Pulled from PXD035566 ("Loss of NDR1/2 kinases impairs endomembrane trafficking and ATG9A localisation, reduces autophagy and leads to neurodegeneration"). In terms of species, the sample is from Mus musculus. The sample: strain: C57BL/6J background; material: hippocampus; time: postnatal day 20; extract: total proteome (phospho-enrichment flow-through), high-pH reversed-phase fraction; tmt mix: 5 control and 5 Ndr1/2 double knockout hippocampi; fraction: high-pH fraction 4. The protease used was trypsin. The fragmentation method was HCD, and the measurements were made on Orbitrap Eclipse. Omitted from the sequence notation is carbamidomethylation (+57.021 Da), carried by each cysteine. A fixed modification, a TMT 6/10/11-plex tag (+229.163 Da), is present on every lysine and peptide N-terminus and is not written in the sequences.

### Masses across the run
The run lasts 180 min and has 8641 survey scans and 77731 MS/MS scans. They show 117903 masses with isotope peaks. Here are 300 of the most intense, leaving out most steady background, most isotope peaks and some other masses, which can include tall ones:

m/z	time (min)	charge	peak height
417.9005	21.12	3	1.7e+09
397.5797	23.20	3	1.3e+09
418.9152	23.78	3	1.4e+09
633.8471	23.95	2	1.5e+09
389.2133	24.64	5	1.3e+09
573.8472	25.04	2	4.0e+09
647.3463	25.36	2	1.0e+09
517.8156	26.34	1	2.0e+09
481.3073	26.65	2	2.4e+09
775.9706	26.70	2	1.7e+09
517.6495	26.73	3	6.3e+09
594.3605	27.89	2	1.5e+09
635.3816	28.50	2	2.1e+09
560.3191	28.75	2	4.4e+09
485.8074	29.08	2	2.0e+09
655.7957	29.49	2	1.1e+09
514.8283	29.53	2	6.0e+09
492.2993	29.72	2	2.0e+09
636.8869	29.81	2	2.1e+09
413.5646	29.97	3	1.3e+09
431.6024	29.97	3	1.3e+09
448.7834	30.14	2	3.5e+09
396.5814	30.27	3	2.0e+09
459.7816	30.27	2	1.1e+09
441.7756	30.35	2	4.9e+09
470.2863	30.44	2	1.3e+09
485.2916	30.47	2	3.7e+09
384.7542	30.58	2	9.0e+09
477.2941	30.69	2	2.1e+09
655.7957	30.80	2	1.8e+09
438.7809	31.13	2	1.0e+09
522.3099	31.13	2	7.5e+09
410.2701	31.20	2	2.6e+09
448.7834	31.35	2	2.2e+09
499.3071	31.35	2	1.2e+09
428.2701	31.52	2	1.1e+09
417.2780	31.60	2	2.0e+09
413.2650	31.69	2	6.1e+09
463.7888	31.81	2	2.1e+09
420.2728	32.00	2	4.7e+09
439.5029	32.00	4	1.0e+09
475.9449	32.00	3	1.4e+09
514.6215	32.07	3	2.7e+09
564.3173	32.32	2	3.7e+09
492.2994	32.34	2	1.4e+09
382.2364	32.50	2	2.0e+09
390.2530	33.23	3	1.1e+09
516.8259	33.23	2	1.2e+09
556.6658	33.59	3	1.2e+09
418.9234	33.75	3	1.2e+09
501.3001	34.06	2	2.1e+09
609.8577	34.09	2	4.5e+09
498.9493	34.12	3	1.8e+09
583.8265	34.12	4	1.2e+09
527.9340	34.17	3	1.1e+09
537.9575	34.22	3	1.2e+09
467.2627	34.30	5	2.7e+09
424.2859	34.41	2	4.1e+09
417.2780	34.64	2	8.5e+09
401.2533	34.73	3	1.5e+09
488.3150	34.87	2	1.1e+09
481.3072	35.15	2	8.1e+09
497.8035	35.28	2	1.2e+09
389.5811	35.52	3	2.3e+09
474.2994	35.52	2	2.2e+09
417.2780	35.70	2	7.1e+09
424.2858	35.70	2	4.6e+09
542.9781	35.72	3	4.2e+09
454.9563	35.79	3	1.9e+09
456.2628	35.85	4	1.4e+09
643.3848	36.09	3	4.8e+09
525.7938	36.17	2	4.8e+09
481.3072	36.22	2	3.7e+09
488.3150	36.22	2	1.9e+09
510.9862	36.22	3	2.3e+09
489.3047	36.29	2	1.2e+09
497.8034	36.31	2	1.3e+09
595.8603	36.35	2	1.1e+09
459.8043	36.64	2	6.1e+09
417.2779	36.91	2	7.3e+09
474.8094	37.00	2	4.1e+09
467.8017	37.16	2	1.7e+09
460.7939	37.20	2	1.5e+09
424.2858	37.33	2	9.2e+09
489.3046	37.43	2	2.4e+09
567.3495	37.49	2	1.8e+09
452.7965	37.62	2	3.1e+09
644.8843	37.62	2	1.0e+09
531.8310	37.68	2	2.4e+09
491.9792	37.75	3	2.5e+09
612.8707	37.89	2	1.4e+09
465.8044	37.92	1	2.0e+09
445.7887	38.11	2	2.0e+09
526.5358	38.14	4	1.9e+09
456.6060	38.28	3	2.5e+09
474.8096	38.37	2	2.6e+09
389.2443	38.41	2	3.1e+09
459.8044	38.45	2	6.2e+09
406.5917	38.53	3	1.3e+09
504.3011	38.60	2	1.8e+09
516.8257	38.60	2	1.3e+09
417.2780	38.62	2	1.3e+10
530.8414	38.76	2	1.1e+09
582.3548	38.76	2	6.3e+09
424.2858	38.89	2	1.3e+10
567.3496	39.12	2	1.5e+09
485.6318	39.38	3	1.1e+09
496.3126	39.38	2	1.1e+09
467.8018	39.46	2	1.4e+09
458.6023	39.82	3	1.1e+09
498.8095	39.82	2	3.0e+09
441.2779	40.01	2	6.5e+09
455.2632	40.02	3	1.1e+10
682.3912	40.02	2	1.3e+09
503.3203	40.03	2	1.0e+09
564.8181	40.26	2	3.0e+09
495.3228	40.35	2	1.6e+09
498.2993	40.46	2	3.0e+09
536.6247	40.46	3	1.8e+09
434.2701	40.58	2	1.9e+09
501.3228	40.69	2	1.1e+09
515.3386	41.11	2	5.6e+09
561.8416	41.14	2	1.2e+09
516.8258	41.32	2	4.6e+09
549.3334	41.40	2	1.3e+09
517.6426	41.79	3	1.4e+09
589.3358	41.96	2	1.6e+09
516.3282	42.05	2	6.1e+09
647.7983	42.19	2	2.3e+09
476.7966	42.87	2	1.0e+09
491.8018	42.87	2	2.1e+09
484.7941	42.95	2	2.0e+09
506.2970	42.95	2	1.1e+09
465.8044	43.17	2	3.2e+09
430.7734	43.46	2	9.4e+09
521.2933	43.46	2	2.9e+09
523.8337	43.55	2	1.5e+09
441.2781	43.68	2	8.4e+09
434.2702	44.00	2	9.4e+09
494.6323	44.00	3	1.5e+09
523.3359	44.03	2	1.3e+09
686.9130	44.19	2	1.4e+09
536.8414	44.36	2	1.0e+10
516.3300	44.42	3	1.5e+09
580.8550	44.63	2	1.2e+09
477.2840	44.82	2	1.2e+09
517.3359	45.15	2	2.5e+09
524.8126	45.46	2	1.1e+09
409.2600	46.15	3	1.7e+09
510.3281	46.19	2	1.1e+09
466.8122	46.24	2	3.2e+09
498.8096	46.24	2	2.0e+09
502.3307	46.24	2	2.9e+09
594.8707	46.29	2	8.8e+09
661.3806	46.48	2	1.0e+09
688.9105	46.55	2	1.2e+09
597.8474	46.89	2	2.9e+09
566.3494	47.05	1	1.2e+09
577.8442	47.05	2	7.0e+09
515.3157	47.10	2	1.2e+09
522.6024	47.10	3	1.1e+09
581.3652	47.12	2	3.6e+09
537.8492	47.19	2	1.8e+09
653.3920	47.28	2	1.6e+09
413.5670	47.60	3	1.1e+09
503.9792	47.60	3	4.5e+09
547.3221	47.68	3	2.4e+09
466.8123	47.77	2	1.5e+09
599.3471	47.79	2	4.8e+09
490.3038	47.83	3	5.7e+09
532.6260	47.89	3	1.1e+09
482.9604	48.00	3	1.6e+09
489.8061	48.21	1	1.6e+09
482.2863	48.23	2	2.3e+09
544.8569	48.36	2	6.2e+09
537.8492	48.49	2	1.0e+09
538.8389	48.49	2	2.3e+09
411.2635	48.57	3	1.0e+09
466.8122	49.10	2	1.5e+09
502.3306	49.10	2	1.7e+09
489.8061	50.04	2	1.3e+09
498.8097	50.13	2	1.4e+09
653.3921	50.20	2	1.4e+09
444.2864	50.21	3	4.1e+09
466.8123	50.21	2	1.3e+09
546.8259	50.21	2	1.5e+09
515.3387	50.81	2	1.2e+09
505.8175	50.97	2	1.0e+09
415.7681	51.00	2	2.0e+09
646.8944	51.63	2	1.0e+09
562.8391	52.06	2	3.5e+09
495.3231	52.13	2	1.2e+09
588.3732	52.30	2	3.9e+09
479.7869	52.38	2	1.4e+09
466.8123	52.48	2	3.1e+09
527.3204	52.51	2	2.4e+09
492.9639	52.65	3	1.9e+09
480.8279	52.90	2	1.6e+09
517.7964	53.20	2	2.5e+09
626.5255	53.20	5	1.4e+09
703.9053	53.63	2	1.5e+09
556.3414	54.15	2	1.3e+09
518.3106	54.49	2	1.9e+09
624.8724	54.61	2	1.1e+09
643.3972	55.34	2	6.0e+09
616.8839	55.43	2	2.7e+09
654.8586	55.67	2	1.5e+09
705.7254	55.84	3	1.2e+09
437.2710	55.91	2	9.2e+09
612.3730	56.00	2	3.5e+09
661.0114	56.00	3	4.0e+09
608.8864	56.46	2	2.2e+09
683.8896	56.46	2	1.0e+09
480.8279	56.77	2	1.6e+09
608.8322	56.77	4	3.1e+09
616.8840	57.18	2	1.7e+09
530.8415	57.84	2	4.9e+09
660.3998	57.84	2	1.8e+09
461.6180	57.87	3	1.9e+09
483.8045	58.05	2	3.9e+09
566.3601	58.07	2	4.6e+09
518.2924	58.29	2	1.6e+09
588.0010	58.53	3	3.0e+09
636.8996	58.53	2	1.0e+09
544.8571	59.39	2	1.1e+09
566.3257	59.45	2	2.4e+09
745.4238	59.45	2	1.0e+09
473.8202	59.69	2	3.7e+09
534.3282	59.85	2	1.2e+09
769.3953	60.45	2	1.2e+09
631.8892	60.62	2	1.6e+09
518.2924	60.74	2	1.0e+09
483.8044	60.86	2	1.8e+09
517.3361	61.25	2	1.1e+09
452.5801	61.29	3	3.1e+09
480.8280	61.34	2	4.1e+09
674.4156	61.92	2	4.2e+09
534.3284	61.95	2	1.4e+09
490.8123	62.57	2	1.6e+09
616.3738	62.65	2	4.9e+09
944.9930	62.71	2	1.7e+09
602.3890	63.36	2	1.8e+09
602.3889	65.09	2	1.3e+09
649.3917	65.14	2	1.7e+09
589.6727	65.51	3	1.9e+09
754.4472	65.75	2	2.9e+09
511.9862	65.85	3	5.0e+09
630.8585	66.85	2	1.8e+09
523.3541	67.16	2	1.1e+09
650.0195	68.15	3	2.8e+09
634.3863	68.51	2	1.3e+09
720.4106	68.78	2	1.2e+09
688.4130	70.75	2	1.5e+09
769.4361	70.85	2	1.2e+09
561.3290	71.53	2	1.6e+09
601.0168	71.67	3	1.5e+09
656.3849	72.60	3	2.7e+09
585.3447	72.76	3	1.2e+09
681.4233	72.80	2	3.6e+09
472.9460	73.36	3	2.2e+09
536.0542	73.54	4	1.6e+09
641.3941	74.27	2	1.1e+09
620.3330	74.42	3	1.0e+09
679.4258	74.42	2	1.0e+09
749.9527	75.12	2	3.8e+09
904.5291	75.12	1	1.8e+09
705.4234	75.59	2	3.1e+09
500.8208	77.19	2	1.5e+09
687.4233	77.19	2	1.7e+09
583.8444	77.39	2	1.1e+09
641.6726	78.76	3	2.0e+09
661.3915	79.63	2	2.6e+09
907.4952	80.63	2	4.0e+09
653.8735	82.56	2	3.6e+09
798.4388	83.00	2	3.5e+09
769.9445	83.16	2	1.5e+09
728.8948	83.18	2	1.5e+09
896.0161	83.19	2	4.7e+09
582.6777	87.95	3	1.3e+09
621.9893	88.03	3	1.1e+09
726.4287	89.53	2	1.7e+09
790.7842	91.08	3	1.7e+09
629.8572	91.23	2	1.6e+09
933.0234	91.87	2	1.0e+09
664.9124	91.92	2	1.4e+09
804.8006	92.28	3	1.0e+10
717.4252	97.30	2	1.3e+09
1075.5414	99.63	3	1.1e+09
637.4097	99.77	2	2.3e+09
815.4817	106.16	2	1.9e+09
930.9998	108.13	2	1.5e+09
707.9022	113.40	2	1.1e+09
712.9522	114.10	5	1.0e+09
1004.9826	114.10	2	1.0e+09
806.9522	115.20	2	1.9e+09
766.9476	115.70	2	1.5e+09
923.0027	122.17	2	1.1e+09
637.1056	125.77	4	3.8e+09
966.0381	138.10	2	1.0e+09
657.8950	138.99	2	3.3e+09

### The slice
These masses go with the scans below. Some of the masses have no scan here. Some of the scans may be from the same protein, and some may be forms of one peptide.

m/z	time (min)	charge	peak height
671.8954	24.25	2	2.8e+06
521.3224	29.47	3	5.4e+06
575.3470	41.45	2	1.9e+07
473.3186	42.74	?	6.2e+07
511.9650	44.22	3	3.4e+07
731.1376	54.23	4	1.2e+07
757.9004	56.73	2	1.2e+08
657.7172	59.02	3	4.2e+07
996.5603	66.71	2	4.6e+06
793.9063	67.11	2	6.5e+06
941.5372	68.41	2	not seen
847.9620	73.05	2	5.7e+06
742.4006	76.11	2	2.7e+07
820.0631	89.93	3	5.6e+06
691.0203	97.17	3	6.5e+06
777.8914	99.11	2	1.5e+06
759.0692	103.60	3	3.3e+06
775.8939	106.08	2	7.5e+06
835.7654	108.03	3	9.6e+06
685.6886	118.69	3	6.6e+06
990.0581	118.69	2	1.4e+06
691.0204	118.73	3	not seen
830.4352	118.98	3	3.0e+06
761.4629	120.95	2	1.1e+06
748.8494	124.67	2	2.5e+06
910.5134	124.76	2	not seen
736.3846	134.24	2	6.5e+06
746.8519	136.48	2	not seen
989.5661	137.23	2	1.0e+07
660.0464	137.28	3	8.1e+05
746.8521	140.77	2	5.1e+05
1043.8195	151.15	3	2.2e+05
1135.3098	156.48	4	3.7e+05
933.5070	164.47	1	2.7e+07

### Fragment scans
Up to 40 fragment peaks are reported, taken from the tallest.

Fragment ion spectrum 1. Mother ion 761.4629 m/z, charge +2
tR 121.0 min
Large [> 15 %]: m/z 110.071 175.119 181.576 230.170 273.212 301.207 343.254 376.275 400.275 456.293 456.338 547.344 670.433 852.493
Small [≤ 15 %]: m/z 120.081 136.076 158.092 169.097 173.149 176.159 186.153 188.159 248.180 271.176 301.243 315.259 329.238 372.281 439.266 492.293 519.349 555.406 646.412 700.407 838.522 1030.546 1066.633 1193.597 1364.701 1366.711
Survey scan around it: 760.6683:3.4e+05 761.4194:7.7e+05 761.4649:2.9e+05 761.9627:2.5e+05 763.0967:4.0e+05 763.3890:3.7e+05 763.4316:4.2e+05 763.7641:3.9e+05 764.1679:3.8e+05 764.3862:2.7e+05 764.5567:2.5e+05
Labelled peaks:
158.092 y1-NH3
175.119 y1
230.170 whole tag
271.176 y2-NH3
315.259 a1
343.254 b1
439.266 y4-NH3
456.293 y4
456.338 b2
555.406 b3
670.433 b4
838.522 b6
852.493 y8
1066.633 b8
Candidate: LIVDPALDPALR (firm)
Source protein: Histone-lysine N-methyltransferase SETD1A (Setd1a, E9PYH6)

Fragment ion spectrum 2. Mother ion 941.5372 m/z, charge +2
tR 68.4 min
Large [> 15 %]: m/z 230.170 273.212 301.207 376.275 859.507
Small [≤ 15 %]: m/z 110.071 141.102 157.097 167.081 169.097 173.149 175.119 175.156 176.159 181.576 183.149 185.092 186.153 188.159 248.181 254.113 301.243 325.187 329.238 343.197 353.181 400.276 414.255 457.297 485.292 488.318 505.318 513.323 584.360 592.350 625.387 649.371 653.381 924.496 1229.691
Labelled peaks:
230.170 whole tag
273.212 a1
301.207 b1
353.181 internal PSPA
376.275 y1
457.297 a3
485.292 b3
505.318 y2
592.350 y3
625.387 a5
649.371 y4
653.381 b5
859.507 y6
924.496 b8
1229.691 y10
Candidate: APSPAPSSVPLGSEK (firm)
Source protein: Ankyrin repeat domain-containing protein 17 (Ankrd17, Q99NH0)

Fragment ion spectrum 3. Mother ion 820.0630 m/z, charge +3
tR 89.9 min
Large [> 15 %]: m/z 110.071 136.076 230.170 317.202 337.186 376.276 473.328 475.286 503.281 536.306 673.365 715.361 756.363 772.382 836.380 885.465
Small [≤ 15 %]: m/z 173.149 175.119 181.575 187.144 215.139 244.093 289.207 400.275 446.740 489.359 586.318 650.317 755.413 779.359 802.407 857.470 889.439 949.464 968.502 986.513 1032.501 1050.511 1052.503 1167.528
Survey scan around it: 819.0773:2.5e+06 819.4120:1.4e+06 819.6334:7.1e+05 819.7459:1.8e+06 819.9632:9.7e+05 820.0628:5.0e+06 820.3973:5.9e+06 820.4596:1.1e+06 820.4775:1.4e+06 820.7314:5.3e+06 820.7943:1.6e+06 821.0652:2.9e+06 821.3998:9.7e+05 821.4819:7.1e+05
Labelled peaks:
110.071 immonium H
136.076 immonium Y
187.144 internal LT-CO
215.139 internal LT
230.170 whole tag
244.093 internal QD
289.207 a1
317.202 b1
337.186 y3++
376.276 y1
475.286 a2
503.281 b2
536.306 y2
586.318 b3-CH4SO
650.317 b3
673.365 y3
715.361 b4-CH4SO
772.382 b5-CH4SO
779.359 b4
802.407 y4
836.380 b5
885.465 b6-CH4SO
889.439 y5
949.464 b6
986.513 b7-CH4SO
1032.501 b7-H2O
1050.511 b7
1052.503 y6
1167.528 y7
Candidate: SWM(ox)EGLTLQDYSEHCK (firm)
Source protein: 26S proteasome non-ATPase regulatory subunit 14 (Psmd14, O35593)

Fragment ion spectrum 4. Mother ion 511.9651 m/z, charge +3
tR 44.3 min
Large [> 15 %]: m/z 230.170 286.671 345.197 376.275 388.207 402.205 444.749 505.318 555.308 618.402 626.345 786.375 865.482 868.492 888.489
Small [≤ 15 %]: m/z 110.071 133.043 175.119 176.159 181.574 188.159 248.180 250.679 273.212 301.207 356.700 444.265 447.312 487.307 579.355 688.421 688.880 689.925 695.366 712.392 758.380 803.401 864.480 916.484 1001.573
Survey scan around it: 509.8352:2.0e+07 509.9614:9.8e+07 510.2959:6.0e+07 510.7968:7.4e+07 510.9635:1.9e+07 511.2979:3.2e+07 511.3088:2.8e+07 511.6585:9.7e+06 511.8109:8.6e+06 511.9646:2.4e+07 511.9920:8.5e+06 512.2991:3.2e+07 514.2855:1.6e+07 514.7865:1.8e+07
Labelled peaks:
133.043 immonium C(cam)
230.170 whole tag
273.212 a1
286.671 b3++
301.207 b1
376.275 y1
402.205 b5++
487.307 y2-H2O
505.318 y2
555.308 b3-NH3
618.402 y3
626.345 b4-NH3
786.375 b5-NH3
803.401 b5
888.489 a6
916.484 b6
Candidate: ARDACIIEK (firm)
Source protein: Cytochrome c oxidase copper chaperone (Cox17, P56394)

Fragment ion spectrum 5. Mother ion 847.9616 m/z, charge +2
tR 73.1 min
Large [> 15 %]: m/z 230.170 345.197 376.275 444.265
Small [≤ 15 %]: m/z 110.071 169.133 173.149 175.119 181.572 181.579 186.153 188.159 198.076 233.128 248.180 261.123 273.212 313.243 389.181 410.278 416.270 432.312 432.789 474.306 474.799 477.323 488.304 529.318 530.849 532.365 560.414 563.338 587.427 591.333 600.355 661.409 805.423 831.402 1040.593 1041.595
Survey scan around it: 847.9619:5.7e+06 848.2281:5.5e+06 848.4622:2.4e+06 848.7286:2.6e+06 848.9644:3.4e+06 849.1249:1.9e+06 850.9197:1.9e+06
Labelled peaks:
230.170 whole tag
345.197 b1
376.275 y1
416.270 a2
444.265 b2
532.365 y3
563.338 a3
591.333 b3
661.409 y4
1040.593 y8-CH4SO
1041.595 y8-CH4SO isotope
Candidate: DVFPAQM(ox)EGVK (firm)
Source protein: Mitochondrial import receptor subunit TOM40B (Tomm40l, Q9CZR3)

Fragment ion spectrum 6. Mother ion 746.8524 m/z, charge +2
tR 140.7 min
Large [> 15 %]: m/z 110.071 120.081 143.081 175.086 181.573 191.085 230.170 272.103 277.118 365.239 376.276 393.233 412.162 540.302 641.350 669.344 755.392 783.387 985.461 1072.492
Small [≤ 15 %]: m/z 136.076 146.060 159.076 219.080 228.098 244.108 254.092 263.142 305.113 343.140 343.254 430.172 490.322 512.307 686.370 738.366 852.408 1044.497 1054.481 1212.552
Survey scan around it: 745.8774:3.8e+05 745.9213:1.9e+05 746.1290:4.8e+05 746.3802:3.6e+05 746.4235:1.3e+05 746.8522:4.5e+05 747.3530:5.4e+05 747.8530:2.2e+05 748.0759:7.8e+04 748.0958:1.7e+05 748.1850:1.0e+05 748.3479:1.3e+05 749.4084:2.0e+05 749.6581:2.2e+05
Labelled peaks:
120.081 immonium F
136.076 immonium Y
159.076 internal SA
191.085 internal SM-CO
219.080 internal SM
230.170 whole tag
263.142 y2
277.118 internal FE
365.239 a1
393.233 b1
512.307 a2
540.302 b2
641.350 a3
669.344 b3
755.392 a4
783.387 b4
985.461 b5
1044.497 a6
1054.481 b6-H2O
1072.492 b6
1212.552 b8-H2O
Candidate: YFENW(ox)SASMI (good)
Source protein: Cytochrome c oxidase subunit 2 (Mtco2, P00405)

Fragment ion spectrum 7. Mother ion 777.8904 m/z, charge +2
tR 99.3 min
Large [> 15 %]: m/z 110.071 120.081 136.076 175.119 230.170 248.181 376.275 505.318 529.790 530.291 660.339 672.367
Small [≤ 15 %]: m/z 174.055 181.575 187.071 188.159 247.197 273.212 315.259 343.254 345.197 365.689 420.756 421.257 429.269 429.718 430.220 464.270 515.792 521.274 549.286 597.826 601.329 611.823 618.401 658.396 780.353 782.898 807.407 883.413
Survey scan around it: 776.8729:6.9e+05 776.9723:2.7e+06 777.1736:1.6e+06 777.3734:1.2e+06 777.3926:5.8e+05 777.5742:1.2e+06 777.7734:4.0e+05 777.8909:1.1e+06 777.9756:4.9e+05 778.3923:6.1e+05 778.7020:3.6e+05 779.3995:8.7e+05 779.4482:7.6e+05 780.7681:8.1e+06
Labelled peaks:
120.081 immonium F
175.119 y1
230.170 whole tag
672.367 y6
883.413 b5
Candidate: W(kyn)SNFDPTGLER (speculative)
Source protein: ATPase family AAA domain-containing protein 3A (Atad3a, Q925I1), if the peptide is right

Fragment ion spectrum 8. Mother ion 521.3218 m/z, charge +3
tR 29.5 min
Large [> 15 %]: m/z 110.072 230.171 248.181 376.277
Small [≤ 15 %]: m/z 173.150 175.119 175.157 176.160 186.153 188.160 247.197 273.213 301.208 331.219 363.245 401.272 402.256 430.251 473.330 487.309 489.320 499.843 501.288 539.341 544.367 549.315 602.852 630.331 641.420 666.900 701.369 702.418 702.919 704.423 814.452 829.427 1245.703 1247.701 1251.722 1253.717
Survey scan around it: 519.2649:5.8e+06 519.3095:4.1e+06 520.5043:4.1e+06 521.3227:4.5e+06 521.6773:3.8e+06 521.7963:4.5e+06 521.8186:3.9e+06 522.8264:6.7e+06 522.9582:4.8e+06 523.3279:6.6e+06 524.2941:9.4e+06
Labelled peaks:
230.171 whole tag
273.213 a1
301.208 b1
376.277 y1
402.256 a2
430.251 b2
501.288 b3
630.331 b4
701.369 b5
829.427 b6
Candidate: AEAEAQKK (firm)
Source protein: RNA-binding Raly-like protein (Ralyl, Q8BTF8)

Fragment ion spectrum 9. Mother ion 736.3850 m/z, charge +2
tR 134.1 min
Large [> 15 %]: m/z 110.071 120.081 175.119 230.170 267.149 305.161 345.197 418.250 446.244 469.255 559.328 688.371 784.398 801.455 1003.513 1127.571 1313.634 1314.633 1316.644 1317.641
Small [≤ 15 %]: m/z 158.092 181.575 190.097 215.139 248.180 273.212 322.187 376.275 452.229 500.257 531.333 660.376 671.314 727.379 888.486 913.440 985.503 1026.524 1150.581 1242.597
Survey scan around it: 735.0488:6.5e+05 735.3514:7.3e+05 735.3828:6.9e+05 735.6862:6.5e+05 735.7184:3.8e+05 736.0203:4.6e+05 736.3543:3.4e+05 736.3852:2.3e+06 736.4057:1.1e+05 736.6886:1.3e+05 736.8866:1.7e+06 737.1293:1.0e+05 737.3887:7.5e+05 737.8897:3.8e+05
Labelled peaks:
120.081 immonium F
158.092 y1-NH3
175.119 y1
215.139 internal TL
230.170 whole tag
305.161 y2-NH3
322.187 y2
345.197 b1
418.250 a2
446.244 b2
452.229 y3-NH3
469.255 y3
531.333 a3
559.328 b3
660.376 a4
671.314 y5
688.371 b4
727.379 prec-H2O++
784.398 y6
801.455 b5
888.486 b6
913.440 y7
985.503 b7-H2O
1003.513 b7
1026.524 y8
1127.571 y9
1150.581 b8
Candidate: DTLEISDFFR (firm)
Source protein: Inositol-trisphosphate 3-kinase A (Itpka, Q8R071)

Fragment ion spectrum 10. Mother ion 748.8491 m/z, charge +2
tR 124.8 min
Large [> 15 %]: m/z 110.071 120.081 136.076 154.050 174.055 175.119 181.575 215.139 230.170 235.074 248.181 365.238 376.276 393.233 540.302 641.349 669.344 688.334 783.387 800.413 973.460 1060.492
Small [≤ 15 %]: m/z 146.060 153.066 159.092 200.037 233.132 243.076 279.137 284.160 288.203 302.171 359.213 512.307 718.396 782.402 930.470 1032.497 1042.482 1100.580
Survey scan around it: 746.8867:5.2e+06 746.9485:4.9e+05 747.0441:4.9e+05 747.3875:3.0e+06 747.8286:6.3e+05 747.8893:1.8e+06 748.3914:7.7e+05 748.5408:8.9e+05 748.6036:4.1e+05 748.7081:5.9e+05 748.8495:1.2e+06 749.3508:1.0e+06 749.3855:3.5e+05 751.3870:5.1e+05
Against scan 6, the neutral mass is about 3.99 Da heavier. The peaks in common include scan 6's b1, b2, b3 and b4.
Labelled peaks:
120.081 immonium F
136.076 immonium Y
159.092 immonium W
215.139 y2-CH4SO
230.170 whole tag
279.137 y2
302.171 y3-CH4SO
365.238 a1
393.233 b1
512.307 a2
540.302 b2
641.349 a3
669.344 b3
783.387 b4
973.460 b5
1032.497 a6
1042.482 b6-H2O
1060.492 b6
Candidate: YFENW(kyn)SASM(ox)I (good)
Source protein: Cytochrome c oxidase subunit 2 (Mtco2, P00405)

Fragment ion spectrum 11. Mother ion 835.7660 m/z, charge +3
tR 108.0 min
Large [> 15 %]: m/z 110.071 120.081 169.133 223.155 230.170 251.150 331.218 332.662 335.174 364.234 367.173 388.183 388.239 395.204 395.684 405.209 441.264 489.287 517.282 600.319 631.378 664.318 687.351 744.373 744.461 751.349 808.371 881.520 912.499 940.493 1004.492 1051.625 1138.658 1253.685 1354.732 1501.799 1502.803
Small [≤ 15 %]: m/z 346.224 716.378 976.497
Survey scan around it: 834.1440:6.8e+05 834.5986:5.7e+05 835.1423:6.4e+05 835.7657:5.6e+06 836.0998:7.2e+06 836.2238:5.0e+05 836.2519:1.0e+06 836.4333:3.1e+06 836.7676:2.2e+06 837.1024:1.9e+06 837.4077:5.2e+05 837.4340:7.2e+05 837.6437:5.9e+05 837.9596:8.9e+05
Labelled peaks:
110.071 immonium H
120.081 immonium F
223.155 internal IH-CO
230.170 whole tag
251.150 internal IH
331.218 b1
364.234 internal IHI
388.183 y3-NH3
388.239 b2
395.204 internal SGIH
405.209 y3
441.264 y7++
489.287 a3
517.282 b3
600.319 b4-CH4SO
631.378 y5
664.318 b4
687.351 b5-CH4SO
744.373 b6-CH4SO
744.461 y6
751.349 b5
808.371 b6
881.520 y7
940.493 b8-CH4SO
976.497 a8
1004.492 b8
1051.625 y9
1138.658 y10
1253.685 y11
1354.732 y12
1501.799 y13
1502.803 y13 isotope
Candidate: TGEM(ox)SGPVFTDSGIHIILRTE (firm)
Source protein: Peptidyl-prolyl cis-trans isomerase NIMA-interacting 1 (Pin1, Q9QUR7)

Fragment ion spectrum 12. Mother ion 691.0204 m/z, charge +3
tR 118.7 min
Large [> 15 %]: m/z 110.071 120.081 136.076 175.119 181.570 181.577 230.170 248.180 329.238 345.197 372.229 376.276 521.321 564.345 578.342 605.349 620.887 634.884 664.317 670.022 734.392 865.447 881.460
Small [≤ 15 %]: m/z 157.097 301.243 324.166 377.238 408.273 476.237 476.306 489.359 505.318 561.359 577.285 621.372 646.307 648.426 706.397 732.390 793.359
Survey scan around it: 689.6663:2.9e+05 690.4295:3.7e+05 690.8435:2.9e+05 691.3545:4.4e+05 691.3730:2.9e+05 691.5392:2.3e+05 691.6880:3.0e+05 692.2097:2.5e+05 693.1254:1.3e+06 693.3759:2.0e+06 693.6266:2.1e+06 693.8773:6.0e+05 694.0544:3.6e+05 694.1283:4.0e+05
Labelled peaks:
120.081 immonium F
175.119 y1
230.170 whole tag
301.243 a1
329.238 b1
372.229 y6++
476.306 b2
605.349 b3
706.397 a4
734.392 b4
881.460 b5
Candidate: VFEEFM(ox)QGDAEVLRR (firm)
Source protein: Inositol-trisphosphate 3-kinase A (Itpka, Q8R071)

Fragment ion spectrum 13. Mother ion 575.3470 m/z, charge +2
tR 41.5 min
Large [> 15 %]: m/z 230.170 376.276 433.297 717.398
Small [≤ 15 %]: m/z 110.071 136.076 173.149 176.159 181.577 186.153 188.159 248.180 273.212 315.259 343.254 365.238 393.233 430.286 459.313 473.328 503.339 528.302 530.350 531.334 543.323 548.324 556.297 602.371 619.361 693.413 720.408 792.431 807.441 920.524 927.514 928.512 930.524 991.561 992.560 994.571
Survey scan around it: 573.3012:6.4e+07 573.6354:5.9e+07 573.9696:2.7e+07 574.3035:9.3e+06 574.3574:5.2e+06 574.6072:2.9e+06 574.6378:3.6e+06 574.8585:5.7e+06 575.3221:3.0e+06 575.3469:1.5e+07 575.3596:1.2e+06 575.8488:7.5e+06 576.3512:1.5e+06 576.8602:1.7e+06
Labelled peaks:
230.170 whole tag
315.259 a1
343.254 b1
376.276 y1
430.286 b2
433.297 y2
503.339 a3
531.334 b3
548.324 y3
602.371 b4
619.361 y4
717.398 b5
720.408 y5
807.441 y6
Candidate: LSTADGK (firm)
Source protein: Ankyrin repeat domain-containing protein 17 (Ankrd17, Q99NH0)

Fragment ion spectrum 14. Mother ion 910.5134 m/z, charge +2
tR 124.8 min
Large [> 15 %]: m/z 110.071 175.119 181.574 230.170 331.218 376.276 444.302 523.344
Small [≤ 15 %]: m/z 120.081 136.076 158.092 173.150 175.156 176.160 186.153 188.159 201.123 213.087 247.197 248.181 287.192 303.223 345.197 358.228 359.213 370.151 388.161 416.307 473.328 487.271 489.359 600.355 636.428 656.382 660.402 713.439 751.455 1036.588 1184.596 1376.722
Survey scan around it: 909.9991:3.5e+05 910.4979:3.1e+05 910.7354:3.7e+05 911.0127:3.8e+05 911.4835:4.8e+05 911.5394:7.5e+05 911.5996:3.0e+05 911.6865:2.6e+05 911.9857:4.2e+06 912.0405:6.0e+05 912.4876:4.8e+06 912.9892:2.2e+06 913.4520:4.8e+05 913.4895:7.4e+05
Labelled peaks:
120.081 immonium F
213.087 internal PD
230.170 whole tag
303.223 a1
331.218 b1
376.276 y1
416.307 a2
444.302 b2
489.359 y2
523.344 b3-H2O
636.428 y3
656.382 b4
751.455 y4
1036.588 y7
1184.596 b9
1376.722 y10
Candidate: TLPDQGLDDFLK (firm)
Source protein: Leukotriene-B4 omega-hydroxylase 3 (Cyp4f14, Q9EP75)

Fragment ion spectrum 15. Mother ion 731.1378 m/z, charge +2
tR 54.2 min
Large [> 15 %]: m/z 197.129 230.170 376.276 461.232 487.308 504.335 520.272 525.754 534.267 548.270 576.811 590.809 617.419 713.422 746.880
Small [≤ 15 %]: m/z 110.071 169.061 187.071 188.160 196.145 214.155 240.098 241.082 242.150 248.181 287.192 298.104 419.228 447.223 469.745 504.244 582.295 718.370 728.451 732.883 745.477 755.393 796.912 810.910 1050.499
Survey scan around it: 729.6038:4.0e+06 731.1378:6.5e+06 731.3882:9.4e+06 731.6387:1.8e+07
Labelled peaks: none made
Candidate: no reliable match

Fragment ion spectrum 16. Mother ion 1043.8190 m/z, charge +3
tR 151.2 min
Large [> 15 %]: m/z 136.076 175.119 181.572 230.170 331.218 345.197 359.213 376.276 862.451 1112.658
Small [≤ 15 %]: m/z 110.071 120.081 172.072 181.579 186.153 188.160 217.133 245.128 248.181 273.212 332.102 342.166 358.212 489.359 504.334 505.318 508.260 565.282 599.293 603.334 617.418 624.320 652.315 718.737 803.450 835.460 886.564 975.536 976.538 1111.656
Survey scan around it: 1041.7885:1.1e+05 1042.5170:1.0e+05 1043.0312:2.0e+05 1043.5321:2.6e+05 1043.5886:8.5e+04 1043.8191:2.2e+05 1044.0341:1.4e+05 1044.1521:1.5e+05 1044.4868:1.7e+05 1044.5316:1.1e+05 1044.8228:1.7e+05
Labelled peaks:
120.081 immonium F
136.076 immonium Y
175.119 y1
230.170 whole tag
331.218 a1
358.212 internal PFL
359.213 b1
599.293 y4
603.334 b3
803.450 b5
Candidate: EPFLSVGGYVFDYDYYRDDFYNR (tentative)
Source protein: RNA-binding Raly-like protein (Ralyl, Q8BTF8), if the peptide is right

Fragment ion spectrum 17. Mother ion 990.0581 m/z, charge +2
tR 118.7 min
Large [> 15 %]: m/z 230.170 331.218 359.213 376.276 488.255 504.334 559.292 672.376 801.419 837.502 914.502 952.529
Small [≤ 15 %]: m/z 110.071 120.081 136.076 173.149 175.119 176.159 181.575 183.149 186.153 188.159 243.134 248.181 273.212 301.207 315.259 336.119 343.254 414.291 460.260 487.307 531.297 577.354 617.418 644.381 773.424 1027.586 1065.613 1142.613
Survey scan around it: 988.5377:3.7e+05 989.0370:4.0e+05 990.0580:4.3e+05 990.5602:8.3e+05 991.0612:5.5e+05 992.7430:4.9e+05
Labelled peaks:
136.076 immonium Y
230.170 whole tag
243.134 internal LE
331.218 a1
336.119 internal N(deam)GY
359.213 b1
376.276 y1
460.260 a2
487.307 y2-NH3
488.255 b2
504.334 y2
531.297 a3
559.292 b3
617.418 y3
644.381 a4
672.376 b4
773.424 a5
801.419 b5
837.502 y5
914.502 b6
952.529 y6
1027.586 b7
1065.613 y7
1142.613 b8
Candidate: EEALELIN(deam)GYIQK (firm)
Source protein: Peptidyl-prolyl cis-trans isomerase NIMA-interacting 1 (Pin1, Q9QUR7)

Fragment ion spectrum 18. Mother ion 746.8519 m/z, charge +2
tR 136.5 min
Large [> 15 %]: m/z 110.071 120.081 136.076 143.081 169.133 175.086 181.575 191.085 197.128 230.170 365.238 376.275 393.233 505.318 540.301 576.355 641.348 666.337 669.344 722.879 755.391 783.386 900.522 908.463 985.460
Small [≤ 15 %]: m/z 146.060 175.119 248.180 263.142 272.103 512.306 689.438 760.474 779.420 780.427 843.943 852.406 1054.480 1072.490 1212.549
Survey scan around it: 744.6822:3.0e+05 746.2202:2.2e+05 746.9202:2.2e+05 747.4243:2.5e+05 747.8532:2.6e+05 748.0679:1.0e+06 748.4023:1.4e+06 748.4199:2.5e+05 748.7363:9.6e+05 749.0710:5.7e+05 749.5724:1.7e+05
The same precursor as scan 6, but 4 min earlier. The peaks in common include that scan's b1, b2, b3, b4, b5, b6 and y2.
Labelled peaks:
120.081 immonium F
136.076 immonium Y
230.170 whole tag
263.142 y2
365.238 a1
393.233 b1
512.306 a2
540.301 b2
641.348 a3
669.344 b3
755.391 a4
783.386 b4
985.460 b5
1054.480 b6-H2O
1072.490 b6
1212.549 b8-H2O
Candidate: YFENW(ox)SASMI (good)
Source protein: Cytochrome c oxidase subunit 2 (Mtco2, P00405)

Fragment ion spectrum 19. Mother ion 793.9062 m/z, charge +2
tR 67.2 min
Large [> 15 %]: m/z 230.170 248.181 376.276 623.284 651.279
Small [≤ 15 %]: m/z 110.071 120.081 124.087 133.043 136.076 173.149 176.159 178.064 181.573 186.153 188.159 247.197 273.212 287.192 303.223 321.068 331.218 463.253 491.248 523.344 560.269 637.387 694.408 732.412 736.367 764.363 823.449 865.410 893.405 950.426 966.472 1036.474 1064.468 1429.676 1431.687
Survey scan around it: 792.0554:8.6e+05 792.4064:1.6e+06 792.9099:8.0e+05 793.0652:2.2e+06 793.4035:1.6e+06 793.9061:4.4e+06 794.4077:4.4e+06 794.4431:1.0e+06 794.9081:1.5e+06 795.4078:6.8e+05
Labelled peaks:
120.081 immonium F
133.043 immonium C(cam)
230.170 whole tag
303.223 a1
321.068 internal CC
331.218 b1
376.276 y1
463.253 a2
491.248 b2
523.344 y2
623.284 a3
637.387 y3
651.279 b3
694.408 y4
736.367 a4
764.363 b4
823.449 y5
865.410 a5
893.405 b5
950.426 b6
1036.474 a7
1064.468 b7
Candidate: TCCLEGNFK (firm)
Source protein: Voltage-dependent calcium channel gamma-2 subunit (Cacng2, O88602)

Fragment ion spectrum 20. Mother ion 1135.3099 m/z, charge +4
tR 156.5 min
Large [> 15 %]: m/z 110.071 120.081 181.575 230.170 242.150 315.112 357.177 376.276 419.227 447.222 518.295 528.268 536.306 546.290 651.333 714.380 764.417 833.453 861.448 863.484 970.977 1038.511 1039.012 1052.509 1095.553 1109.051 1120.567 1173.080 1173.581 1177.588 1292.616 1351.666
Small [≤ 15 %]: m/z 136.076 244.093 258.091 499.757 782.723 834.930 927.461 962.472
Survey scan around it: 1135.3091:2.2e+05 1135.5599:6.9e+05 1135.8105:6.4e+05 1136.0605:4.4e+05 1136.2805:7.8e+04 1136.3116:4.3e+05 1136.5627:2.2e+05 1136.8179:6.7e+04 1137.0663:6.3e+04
Labelled peaks:
110.071 immonium H
120.081 immonium F
136.076 immonium Y
230.170 whole tag
242.150 internal LQ
244.093 internal QD
258.091 internal PC
315.112 internal GPC
357.177 internal LQD
376.276 y1
419.227 a2
447.222 b2
499.757 b7++
518.295 a3
528.268 b8++
536.306 y2
546.290 b3
651.333 y3
714.380 b5
764.417 y4
833.453 a6
861.448 b6
863.484 y5
927.461 b15++
962.472 b16-NH3++
970.977 b16++
1052.509 b17++
1109.051 b18++
1120.567 y7
1173.080 b19++
1173.581 b19++ isotope
1177.588 y8
1292.616 y9
Candidate: GCVPAFHGIVERDGESYLQLQDLLDGFDGPCVLDCK (firm)
Source protein: Inositol-trisphosphate 3-kinase A (Itpka, Q8R071)

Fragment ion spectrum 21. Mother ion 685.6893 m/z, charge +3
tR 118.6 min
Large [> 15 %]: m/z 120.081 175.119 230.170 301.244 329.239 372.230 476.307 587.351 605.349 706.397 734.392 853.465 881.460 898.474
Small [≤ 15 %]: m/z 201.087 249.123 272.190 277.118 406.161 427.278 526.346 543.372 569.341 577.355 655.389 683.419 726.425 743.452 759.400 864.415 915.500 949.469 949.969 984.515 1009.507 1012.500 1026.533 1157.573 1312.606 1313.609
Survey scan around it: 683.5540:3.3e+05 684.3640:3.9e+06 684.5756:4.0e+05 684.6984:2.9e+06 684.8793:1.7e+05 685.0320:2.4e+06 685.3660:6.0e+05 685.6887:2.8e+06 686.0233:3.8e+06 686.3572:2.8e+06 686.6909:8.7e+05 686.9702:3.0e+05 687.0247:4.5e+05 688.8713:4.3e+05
Against scan 12, the neutral mass is about 15.99 Da lighter. Recurring here: scan 12's b1, b2, b3, b4, b5, y1 and y6++.
Labelled peaks:
120.081 immonium F
175.119 y1
201.087 internal AE
230.170 whole tag
249.123 internal FE-CO
272.190 y4++
277.118 internal FE
301.244 a1
329.239 b1
372.230 y6++
406.161 internal FEE
427.278 y3-NH3
476.307 b2
526.346 y4-NH3
543.372 y4
577.355 a3
605.349 b3
655.389 y5-NH3
706.397 a4
726.425 y6-NH3
734.392 b4
743.452 y6
853.465 a5
881.460 b5
898.474 y8-NH3
915.500 y8
1012.500 b6
1026.533 y9-NH3
1157.573 y10-NH3
1312.606 b9
1313.609 b9 isotope
Candidate: VFEEFMQGDAEVLRR (firm)
Source protein: Inositol-trisphosphate 3-kinase A (Itpka, Q8R071)

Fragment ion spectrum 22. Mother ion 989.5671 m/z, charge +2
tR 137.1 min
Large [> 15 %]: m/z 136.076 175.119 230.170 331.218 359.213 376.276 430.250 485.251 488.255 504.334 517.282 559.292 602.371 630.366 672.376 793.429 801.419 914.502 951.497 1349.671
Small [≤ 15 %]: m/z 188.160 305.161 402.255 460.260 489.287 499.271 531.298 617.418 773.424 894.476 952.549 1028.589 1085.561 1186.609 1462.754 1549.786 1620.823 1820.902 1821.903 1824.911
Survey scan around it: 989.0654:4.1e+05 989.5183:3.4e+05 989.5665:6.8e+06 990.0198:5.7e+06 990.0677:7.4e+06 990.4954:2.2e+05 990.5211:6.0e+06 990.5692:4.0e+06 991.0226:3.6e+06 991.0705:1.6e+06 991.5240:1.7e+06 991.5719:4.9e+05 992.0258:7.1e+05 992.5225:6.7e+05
Relative to scan 17, the neutral mass is about 0.98 Da lighter. Shared peaks include that scan's b2, b3, b4, b5, b6, y1, y2 and y3.
Labelled peaks:
136.076 immonium Y
230.170 whole tag
331.218 a1
359.213 b1
376.276 y1
460.260 a2
488.255 b2
504.334 y2
531.298 a3
559.292 b3
617.418 y3
672.376 b4
773.424 a5
801.419 b5
914.502 b6
Candidate: EEALELINGYIQK (firm)
Source protein: Peptidyl-prolyl cis-trans isomerase NIMA-interacting 1 (Pin1, Q9QUR7)
Probable second peptide in the scan: EASIYTGITLSEYFR, 2+, precursor 990.02. Ions: y1 175.119, b2 430.250, y3 485.251, b3 517.282, b4 630.366, b5 793.429, b6 894.476, b7 951.497, y9 1085.561, y10 1186.609, y11 1349.671, y12 1462.754, y13 1549.786, y14 1620.823

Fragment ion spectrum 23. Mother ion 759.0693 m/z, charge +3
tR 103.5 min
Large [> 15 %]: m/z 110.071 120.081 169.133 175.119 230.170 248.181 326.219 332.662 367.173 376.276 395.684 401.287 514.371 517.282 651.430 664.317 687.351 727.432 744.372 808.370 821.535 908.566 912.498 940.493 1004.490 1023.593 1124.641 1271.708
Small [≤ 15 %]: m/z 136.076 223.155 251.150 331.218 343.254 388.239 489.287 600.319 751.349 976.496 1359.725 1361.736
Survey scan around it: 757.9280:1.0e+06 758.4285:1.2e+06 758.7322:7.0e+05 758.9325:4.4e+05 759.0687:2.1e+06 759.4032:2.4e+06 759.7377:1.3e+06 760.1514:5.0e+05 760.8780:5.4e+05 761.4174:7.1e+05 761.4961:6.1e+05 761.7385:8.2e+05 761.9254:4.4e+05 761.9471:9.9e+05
Relative to scan 11, the neutral mass is about 230.09 Da lighter. Shared peaks include scan 11's b1, b2, b3, b4, b5, b6 and b8. Shifted by that mass, divided by the ion's charge: scan 11's y3 to 175.119 (y1 here), y5 to 401.287 (y3 here), y6 to 514.371 (y4 here), y7 to 651.430 (y5 here), y7++ to 326.219 (y5++ here).
Labelled peaks:
110.071 immonium H
120.081 immonium F
175.119 y1
223.155 internal IH-CO
230.170 whole tag
251.150 internal IH
326.219 y5++
331.218 b1
388.239 b2
401.287 y3
489.287 a3
514.371 y4
517.282 b3
600.319 b4-CH4SO
651.430 y5
664.317 b4
687.351 b5-CH4SO
744.372 b6-CH4SO
751.349 b5
808.370 b6
821.535 y7
908.566 y8
940.493 b8-CH4SO
976.496 a8
1004.490 b8
1023.593 y9
1124.641 y10
1271.708 y11
Candidate: TGEM(ox)SGPVFTDSGIHIILR (firm)
Source protein: Peptidyl-prolyl cis-trans isomerase NIMA-interacting 1 (Pin1, Q9QUR7)

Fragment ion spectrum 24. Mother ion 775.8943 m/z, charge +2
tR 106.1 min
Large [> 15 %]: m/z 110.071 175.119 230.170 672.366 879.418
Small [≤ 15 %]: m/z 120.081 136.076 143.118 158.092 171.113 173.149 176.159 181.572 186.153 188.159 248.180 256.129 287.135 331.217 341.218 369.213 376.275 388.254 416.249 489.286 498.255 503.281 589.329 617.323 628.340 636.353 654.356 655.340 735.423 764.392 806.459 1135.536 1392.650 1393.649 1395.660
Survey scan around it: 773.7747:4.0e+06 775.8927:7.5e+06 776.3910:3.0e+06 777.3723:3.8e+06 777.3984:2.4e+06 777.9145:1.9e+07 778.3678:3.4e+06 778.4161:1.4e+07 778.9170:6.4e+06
Labelled peaks:
120.081 immonium F
143.118 internal GL-CO
158.092 y1-NH3
171.113 internal GL
175.119 y1
230.170 whole tag
256.129 internal PTG
287.135 y2-NH3
369.213 internal PTGL
388.254 a1
416.249 b1
498.255 internal PTGLE
503.281 b2
589.329 a3
617.323 b3
654.356 y6-H2O
655.340 y6-NH3
672.366 y6
764.392 b4
879.418 b5
1135.536 y10
Candidate: WSNFDPTGLER (firm)
Source protein: ATPase family AAA domain-containing protein 3A (Atad3a, Q925I1)

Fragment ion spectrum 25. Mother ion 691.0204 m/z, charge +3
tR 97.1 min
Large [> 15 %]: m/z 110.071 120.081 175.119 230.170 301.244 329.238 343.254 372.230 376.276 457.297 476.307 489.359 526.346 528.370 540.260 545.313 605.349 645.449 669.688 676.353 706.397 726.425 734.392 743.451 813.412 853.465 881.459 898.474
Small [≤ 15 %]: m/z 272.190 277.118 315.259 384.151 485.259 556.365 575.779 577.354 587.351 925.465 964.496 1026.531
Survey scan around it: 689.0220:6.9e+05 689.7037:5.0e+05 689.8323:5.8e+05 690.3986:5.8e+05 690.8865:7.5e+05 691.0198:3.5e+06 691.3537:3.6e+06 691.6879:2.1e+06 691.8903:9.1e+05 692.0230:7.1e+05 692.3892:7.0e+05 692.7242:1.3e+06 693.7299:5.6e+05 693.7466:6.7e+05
The same precursor as scan 12, but 22 min earlier. Shared peaks include scan 12's b1, b2, b3, b4, b5, y1 and y6++.
Labelled peaks:
120.081 immonium F
175.119 y1
230.170 whole tag
272.190 y4++
277.118 internal FE
301.244 a1
329.238 b1
372.230 y6++
476.307 b2
526.346 y4-NH3
577.354 a3
605.349 b3
669.688 prec-CH4SO+++
706.397 a4
726.425 y6-NH3
734.392 b4
743.451 y6
853.465 a5
881.459 b5
898.474 y8-NH3
964.496 b6-CH4SO
1026.531 y9-NH3
Candidate: VFEEFM(ox)QGDAEVLRR (firm)
Source protein: Inositol-trisphosphate 3-kinase A (Itpka, Q8R071)

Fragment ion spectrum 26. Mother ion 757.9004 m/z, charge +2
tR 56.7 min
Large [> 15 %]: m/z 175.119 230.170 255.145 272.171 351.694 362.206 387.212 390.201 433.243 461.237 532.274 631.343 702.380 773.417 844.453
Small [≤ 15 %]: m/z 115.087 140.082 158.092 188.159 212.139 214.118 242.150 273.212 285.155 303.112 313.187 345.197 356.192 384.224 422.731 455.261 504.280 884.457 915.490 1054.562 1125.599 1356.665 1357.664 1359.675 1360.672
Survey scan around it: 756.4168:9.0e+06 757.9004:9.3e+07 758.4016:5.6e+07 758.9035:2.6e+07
Labelled peaks:
158.092 y1-NH3
175.119 y1
214.118 internal AAA
230.170 whole tag
242.150 internal AAV
255.145 y2-NH3
272.171 y2
285.155 internal AAAA
313.187 internal AAVA
362.206 a1
390.201 b1
433.243 a2
461.237 b2
504.280 a3
532.274 b3
631.343 b4
702.380 b5
773.417 b6
844.453 b7
884.457 y10
915.490 b8
1054.562 y12
1125.599 y13
Candidate: CAAVAAAAAAGEPR (firm)
Source protein: Inositol-trisphosphate 3-kinase A (Itpka, Q8R071)

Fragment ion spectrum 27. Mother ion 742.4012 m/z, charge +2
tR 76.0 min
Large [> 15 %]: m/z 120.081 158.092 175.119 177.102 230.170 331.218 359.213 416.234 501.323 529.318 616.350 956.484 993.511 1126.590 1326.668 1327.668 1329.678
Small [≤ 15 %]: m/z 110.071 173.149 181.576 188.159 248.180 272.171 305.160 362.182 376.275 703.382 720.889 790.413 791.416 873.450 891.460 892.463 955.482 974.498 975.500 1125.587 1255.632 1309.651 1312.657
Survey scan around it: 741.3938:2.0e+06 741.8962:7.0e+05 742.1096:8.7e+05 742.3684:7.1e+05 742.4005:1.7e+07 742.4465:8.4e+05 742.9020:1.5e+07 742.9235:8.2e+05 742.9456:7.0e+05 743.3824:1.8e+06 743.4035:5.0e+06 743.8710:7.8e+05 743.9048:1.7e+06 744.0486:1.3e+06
Labelled peaks:
120.081 immonium F
158.092 y1-NH3
175.119 y1
230.170 whole tag
305.160 y2-NH3
331.218 a1
359.213 b1
362.182 y3-NH3
416.234 b2
501.323 a3
529.318 b3
616.350 b4
703.382 b5
790.413 b6
873.450 b7-H2O
891.460 b7
955.482 y9
974.498 b8-H2O
1125.587 y11
Candidate: EGISSSTTLGFR (firm)
Source protein: Inositol-trisphosphate 3-kinase A (Itpka, Q8R071)

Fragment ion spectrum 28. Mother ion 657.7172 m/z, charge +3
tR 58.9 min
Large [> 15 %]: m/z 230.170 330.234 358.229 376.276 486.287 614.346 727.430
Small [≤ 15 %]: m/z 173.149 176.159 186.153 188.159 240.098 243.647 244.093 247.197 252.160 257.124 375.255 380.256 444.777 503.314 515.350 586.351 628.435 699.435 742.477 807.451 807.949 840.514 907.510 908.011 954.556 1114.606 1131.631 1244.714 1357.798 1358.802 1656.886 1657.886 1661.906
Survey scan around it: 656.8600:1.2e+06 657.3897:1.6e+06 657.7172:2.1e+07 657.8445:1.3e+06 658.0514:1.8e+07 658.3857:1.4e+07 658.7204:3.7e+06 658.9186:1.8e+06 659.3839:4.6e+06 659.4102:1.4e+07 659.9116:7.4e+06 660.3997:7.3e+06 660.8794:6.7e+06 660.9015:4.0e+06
Labelled peaks:
230.170 whole tag
244.093 internal NE
257.124 internal QQ
330.234 a1
358.229 b1
376.276 y1
380.256 y4++
444.777 y5++
486.287 b2
515.350 y2-NH3
586.351 a3
614.346 b3
628.435 y3-NH3
699.435 a4
727.430 b4
742.477 y4-NH3
840.514 b5
954.556 b6
1114.606 y7-NH3
1131.631 y7
1244.714 y8
1357.798 y9
1358.802 y9 isotope
Candidate: QQQLLNEENLRK (firm)
Source protein: ATPase family AAA domain-containing protein 3A (Atad3a, Q925I1)

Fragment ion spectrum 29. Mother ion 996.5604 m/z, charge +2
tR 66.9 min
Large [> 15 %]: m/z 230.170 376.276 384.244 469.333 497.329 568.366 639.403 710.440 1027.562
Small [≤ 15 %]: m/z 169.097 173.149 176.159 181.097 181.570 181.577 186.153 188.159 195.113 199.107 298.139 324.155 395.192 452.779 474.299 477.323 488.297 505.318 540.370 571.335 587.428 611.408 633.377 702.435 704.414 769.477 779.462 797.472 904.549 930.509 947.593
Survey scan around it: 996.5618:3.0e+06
Labelled peaks:
169.097 internal PA
195.113 internal PP
230.170 whole tag
298.139 internal PEA
324.155 internal PPE
376.276 y1
384.244 b2
395.192 internal APPE
469.333 a3
488.297 y2-NH3
497.329 b3
505.318 y2
540.370 a4
568.366 b4
611.408 a5
633.377 y3
639.403 b5
704.414 y4
710.440 b6
769.477 a7
779.462 b7-H2O
797.472 b7
930.509 y6
1027.562 y7
Candidate: PGLAAASPAPPEAQEK (firm)
Source protein: Cytochrome c oxidase copper chaperone (Cox17, P56394)

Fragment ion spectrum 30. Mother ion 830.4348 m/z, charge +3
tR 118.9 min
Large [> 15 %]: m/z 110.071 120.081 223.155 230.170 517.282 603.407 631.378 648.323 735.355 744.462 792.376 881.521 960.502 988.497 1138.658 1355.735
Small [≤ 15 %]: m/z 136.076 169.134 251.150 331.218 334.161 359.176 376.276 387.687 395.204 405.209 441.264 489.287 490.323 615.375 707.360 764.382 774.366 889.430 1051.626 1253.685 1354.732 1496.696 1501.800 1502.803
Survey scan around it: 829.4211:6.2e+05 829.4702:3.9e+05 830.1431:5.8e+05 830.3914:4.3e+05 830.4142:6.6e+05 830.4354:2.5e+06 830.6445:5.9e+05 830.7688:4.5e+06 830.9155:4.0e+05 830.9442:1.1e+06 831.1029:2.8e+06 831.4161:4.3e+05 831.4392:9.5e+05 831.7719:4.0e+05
Compared with scan 11, this peptide measures about 15.99 Da lighter. Recurring here: that scan's y6, y7, y7++, y9, y10, y11, y12 and y13. Shifted by that mass: scan 11's b4 to 648.323, b5 to 735.355, b6 to 792.376, b8 to 988.497.
Labelled peaks:
110.071 immonium H
120.081 immonium F
223.155 internal IH-CO
230.170 whole tag
251.150 internal IH
331.218 b1
395.204 internal SGIH
405.209 y3
441.264 y7++
489.287 a3
517.282 b3
631.378 y5
648.323 b4
707.360 a5
735.355 b5
744.462 y6
764.382 a6
774.366 b6-H2O
792.376 b6
881.521 y7
889.430 b7
960.502 a8
988.497 b8
1051.626 y9
1138.658 y10
1253.685 y11
1354.732 y12
1355.735 y12 isotope
1501.800 y13
1502.803 y13 isotope
Candidate: TGEMSGPVFTDSGIHIILRTE (firm)
Source protein: Peptidyl-prolyl cis-trans isomerase NIMA-interacting 1 (Pin1, Q9QUR7)

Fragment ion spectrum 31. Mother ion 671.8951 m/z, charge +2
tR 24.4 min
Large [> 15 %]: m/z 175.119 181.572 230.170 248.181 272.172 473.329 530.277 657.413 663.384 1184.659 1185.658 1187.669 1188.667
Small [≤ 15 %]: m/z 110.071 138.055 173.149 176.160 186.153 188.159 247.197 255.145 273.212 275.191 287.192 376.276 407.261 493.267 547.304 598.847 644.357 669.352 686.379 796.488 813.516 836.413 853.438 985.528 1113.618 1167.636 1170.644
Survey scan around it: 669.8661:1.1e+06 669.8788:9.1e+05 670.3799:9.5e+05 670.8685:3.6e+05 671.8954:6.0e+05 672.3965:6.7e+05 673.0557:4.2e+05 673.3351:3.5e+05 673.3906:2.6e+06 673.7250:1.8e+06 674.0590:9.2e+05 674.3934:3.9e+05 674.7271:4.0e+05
Labelled peaks:
230.170 whole tag
287.192 b1
376.276 y1
407.261 y5++
473.329 y2
530.277 b4
657.413 y4
663.384 prec-NH3++
669.352 b5-NH3
686.379 b5
796.488 y5-NH3
813.516 y5
853.438 b7-NH3
Candidate: GAGDRPSPK (firm)
Source protein: ATPase family AAA domain-containing protein 3A (Atad3a, Q925I1)

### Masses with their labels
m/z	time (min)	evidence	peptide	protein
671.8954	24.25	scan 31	GAGDRPSPK	Atad3a
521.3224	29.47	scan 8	AEAEAQKK	Ralyl
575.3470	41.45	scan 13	LSTADGK	Ankrd17
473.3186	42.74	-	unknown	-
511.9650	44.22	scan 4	ARDACIIEK	Cox17
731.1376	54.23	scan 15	unknown	-
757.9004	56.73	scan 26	CAAVAAAAAAGEPR	Itpka
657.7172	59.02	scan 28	QQQLLNEENLRK	Atad3a
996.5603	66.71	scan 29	PGLAAASPAPPEAQEK	Cox17
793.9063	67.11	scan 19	TCCLEGNFK	Cacng2
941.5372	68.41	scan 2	APSPAPSSVPLGSEK	Ankrd17
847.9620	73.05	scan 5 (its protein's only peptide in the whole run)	DVFPAQM(ox)EGVK	Tomm40l (rests on one peptide)
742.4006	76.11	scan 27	EGISSSTTLGFR	Itpka
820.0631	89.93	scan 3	SWM(ox)EGLTLQDYSEHCK	Psmd14
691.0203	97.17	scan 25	VFEEFM(ox)QGDAEVLRR	Itpka
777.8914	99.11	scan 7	W(kyn)SNFDPTGLER (only a guess)	Atad3a, if the peptide is right
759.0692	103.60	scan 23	TGEM(ox)SGPVFTDSGIHIILR	Pin1
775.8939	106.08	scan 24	WSNFDPTGLER	Atad3a
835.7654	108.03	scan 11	TGEM(ox)SGPVFTDSGIHIILRTE	Pin1
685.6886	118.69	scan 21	VFEEFMQGDAEVLRR	Itpka
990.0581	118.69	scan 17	EEALELIN(deam)GYIQK	Pin1
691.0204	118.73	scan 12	VFEEFM(ox)QGDAEVLRR	Itpka
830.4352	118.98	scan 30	TGEMSGPVFTDSGIHIILRTE	Pin1
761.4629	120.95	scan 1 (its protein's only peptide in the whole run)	LIVDPALDPALR	Setd1a (rests on one peptide)
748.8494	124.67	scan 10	YFENW(kyn)SASM(ox)I	Mtco2
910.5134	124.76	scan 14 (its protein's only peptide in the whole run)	TLPDQGLDDFLK	Cyp4f14 (rests on one peptide)
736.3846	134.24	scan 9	DTLEISDFFR	Itpka
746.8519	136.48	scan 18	YFENW(ox)SASMI	Mtco2
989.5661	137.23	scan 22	EEALELINGYIQK	Pin1
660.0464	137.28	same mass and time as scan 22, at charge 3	EEALELINGYIQK	Pin1
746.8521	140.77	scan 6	YFENW(ox)SASMI	Mtco2
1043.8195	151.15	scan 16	EPFLSVGGYVFDYDYYRDDFYNR (uncertain)	Ralyl, if the peptide is right
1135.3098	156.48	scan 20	GCVPAFHGIVERDGESYLQLQDLLDGFDGPCVLDCK	Itpka
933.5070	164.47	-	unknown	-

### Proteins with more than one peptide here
- Scans 2 and 13: 2 peptides of Ankyrin repeat domain-containing protein 17 (Ankrd17, Q99NH0). These scans cover residues 183-189 and 2399-2413 of its 2603 residues.
- Scans 4 and 29: 2 peptides of Cytochrome c oxidase copper chaperone (Cox17, P56394). These scans cover residues 2-17 and 32-40 of its 63 residues.
- Scans 9, 12, 20, 21, 25, 26 and 27: 5 peptides of Inositol-trisphosphate 3-kinase A (Itpka, Q8R071). These scans cover residues 42-55, 227-262, 318-329, 356-370 and 380-389 of its 459 residues.
- Scans 11, 17, 22, 23 and 30: 3 peptides of Peptidyl-prolyl cis-trans isomerase NIMA-interacting 1 (Pin1, Q9QUR7). These scans cover residues 85-97 and 145-165 of its 165 residues.
- Scans 24, 28 and 31: 3 peptides of ATPase family AAA domain-containing protein 3A (Atad3a, Q925I1). These scans cover residues 35-43, 46-56 and 146-157 of its 591 residues. Scan 7 may belong here too.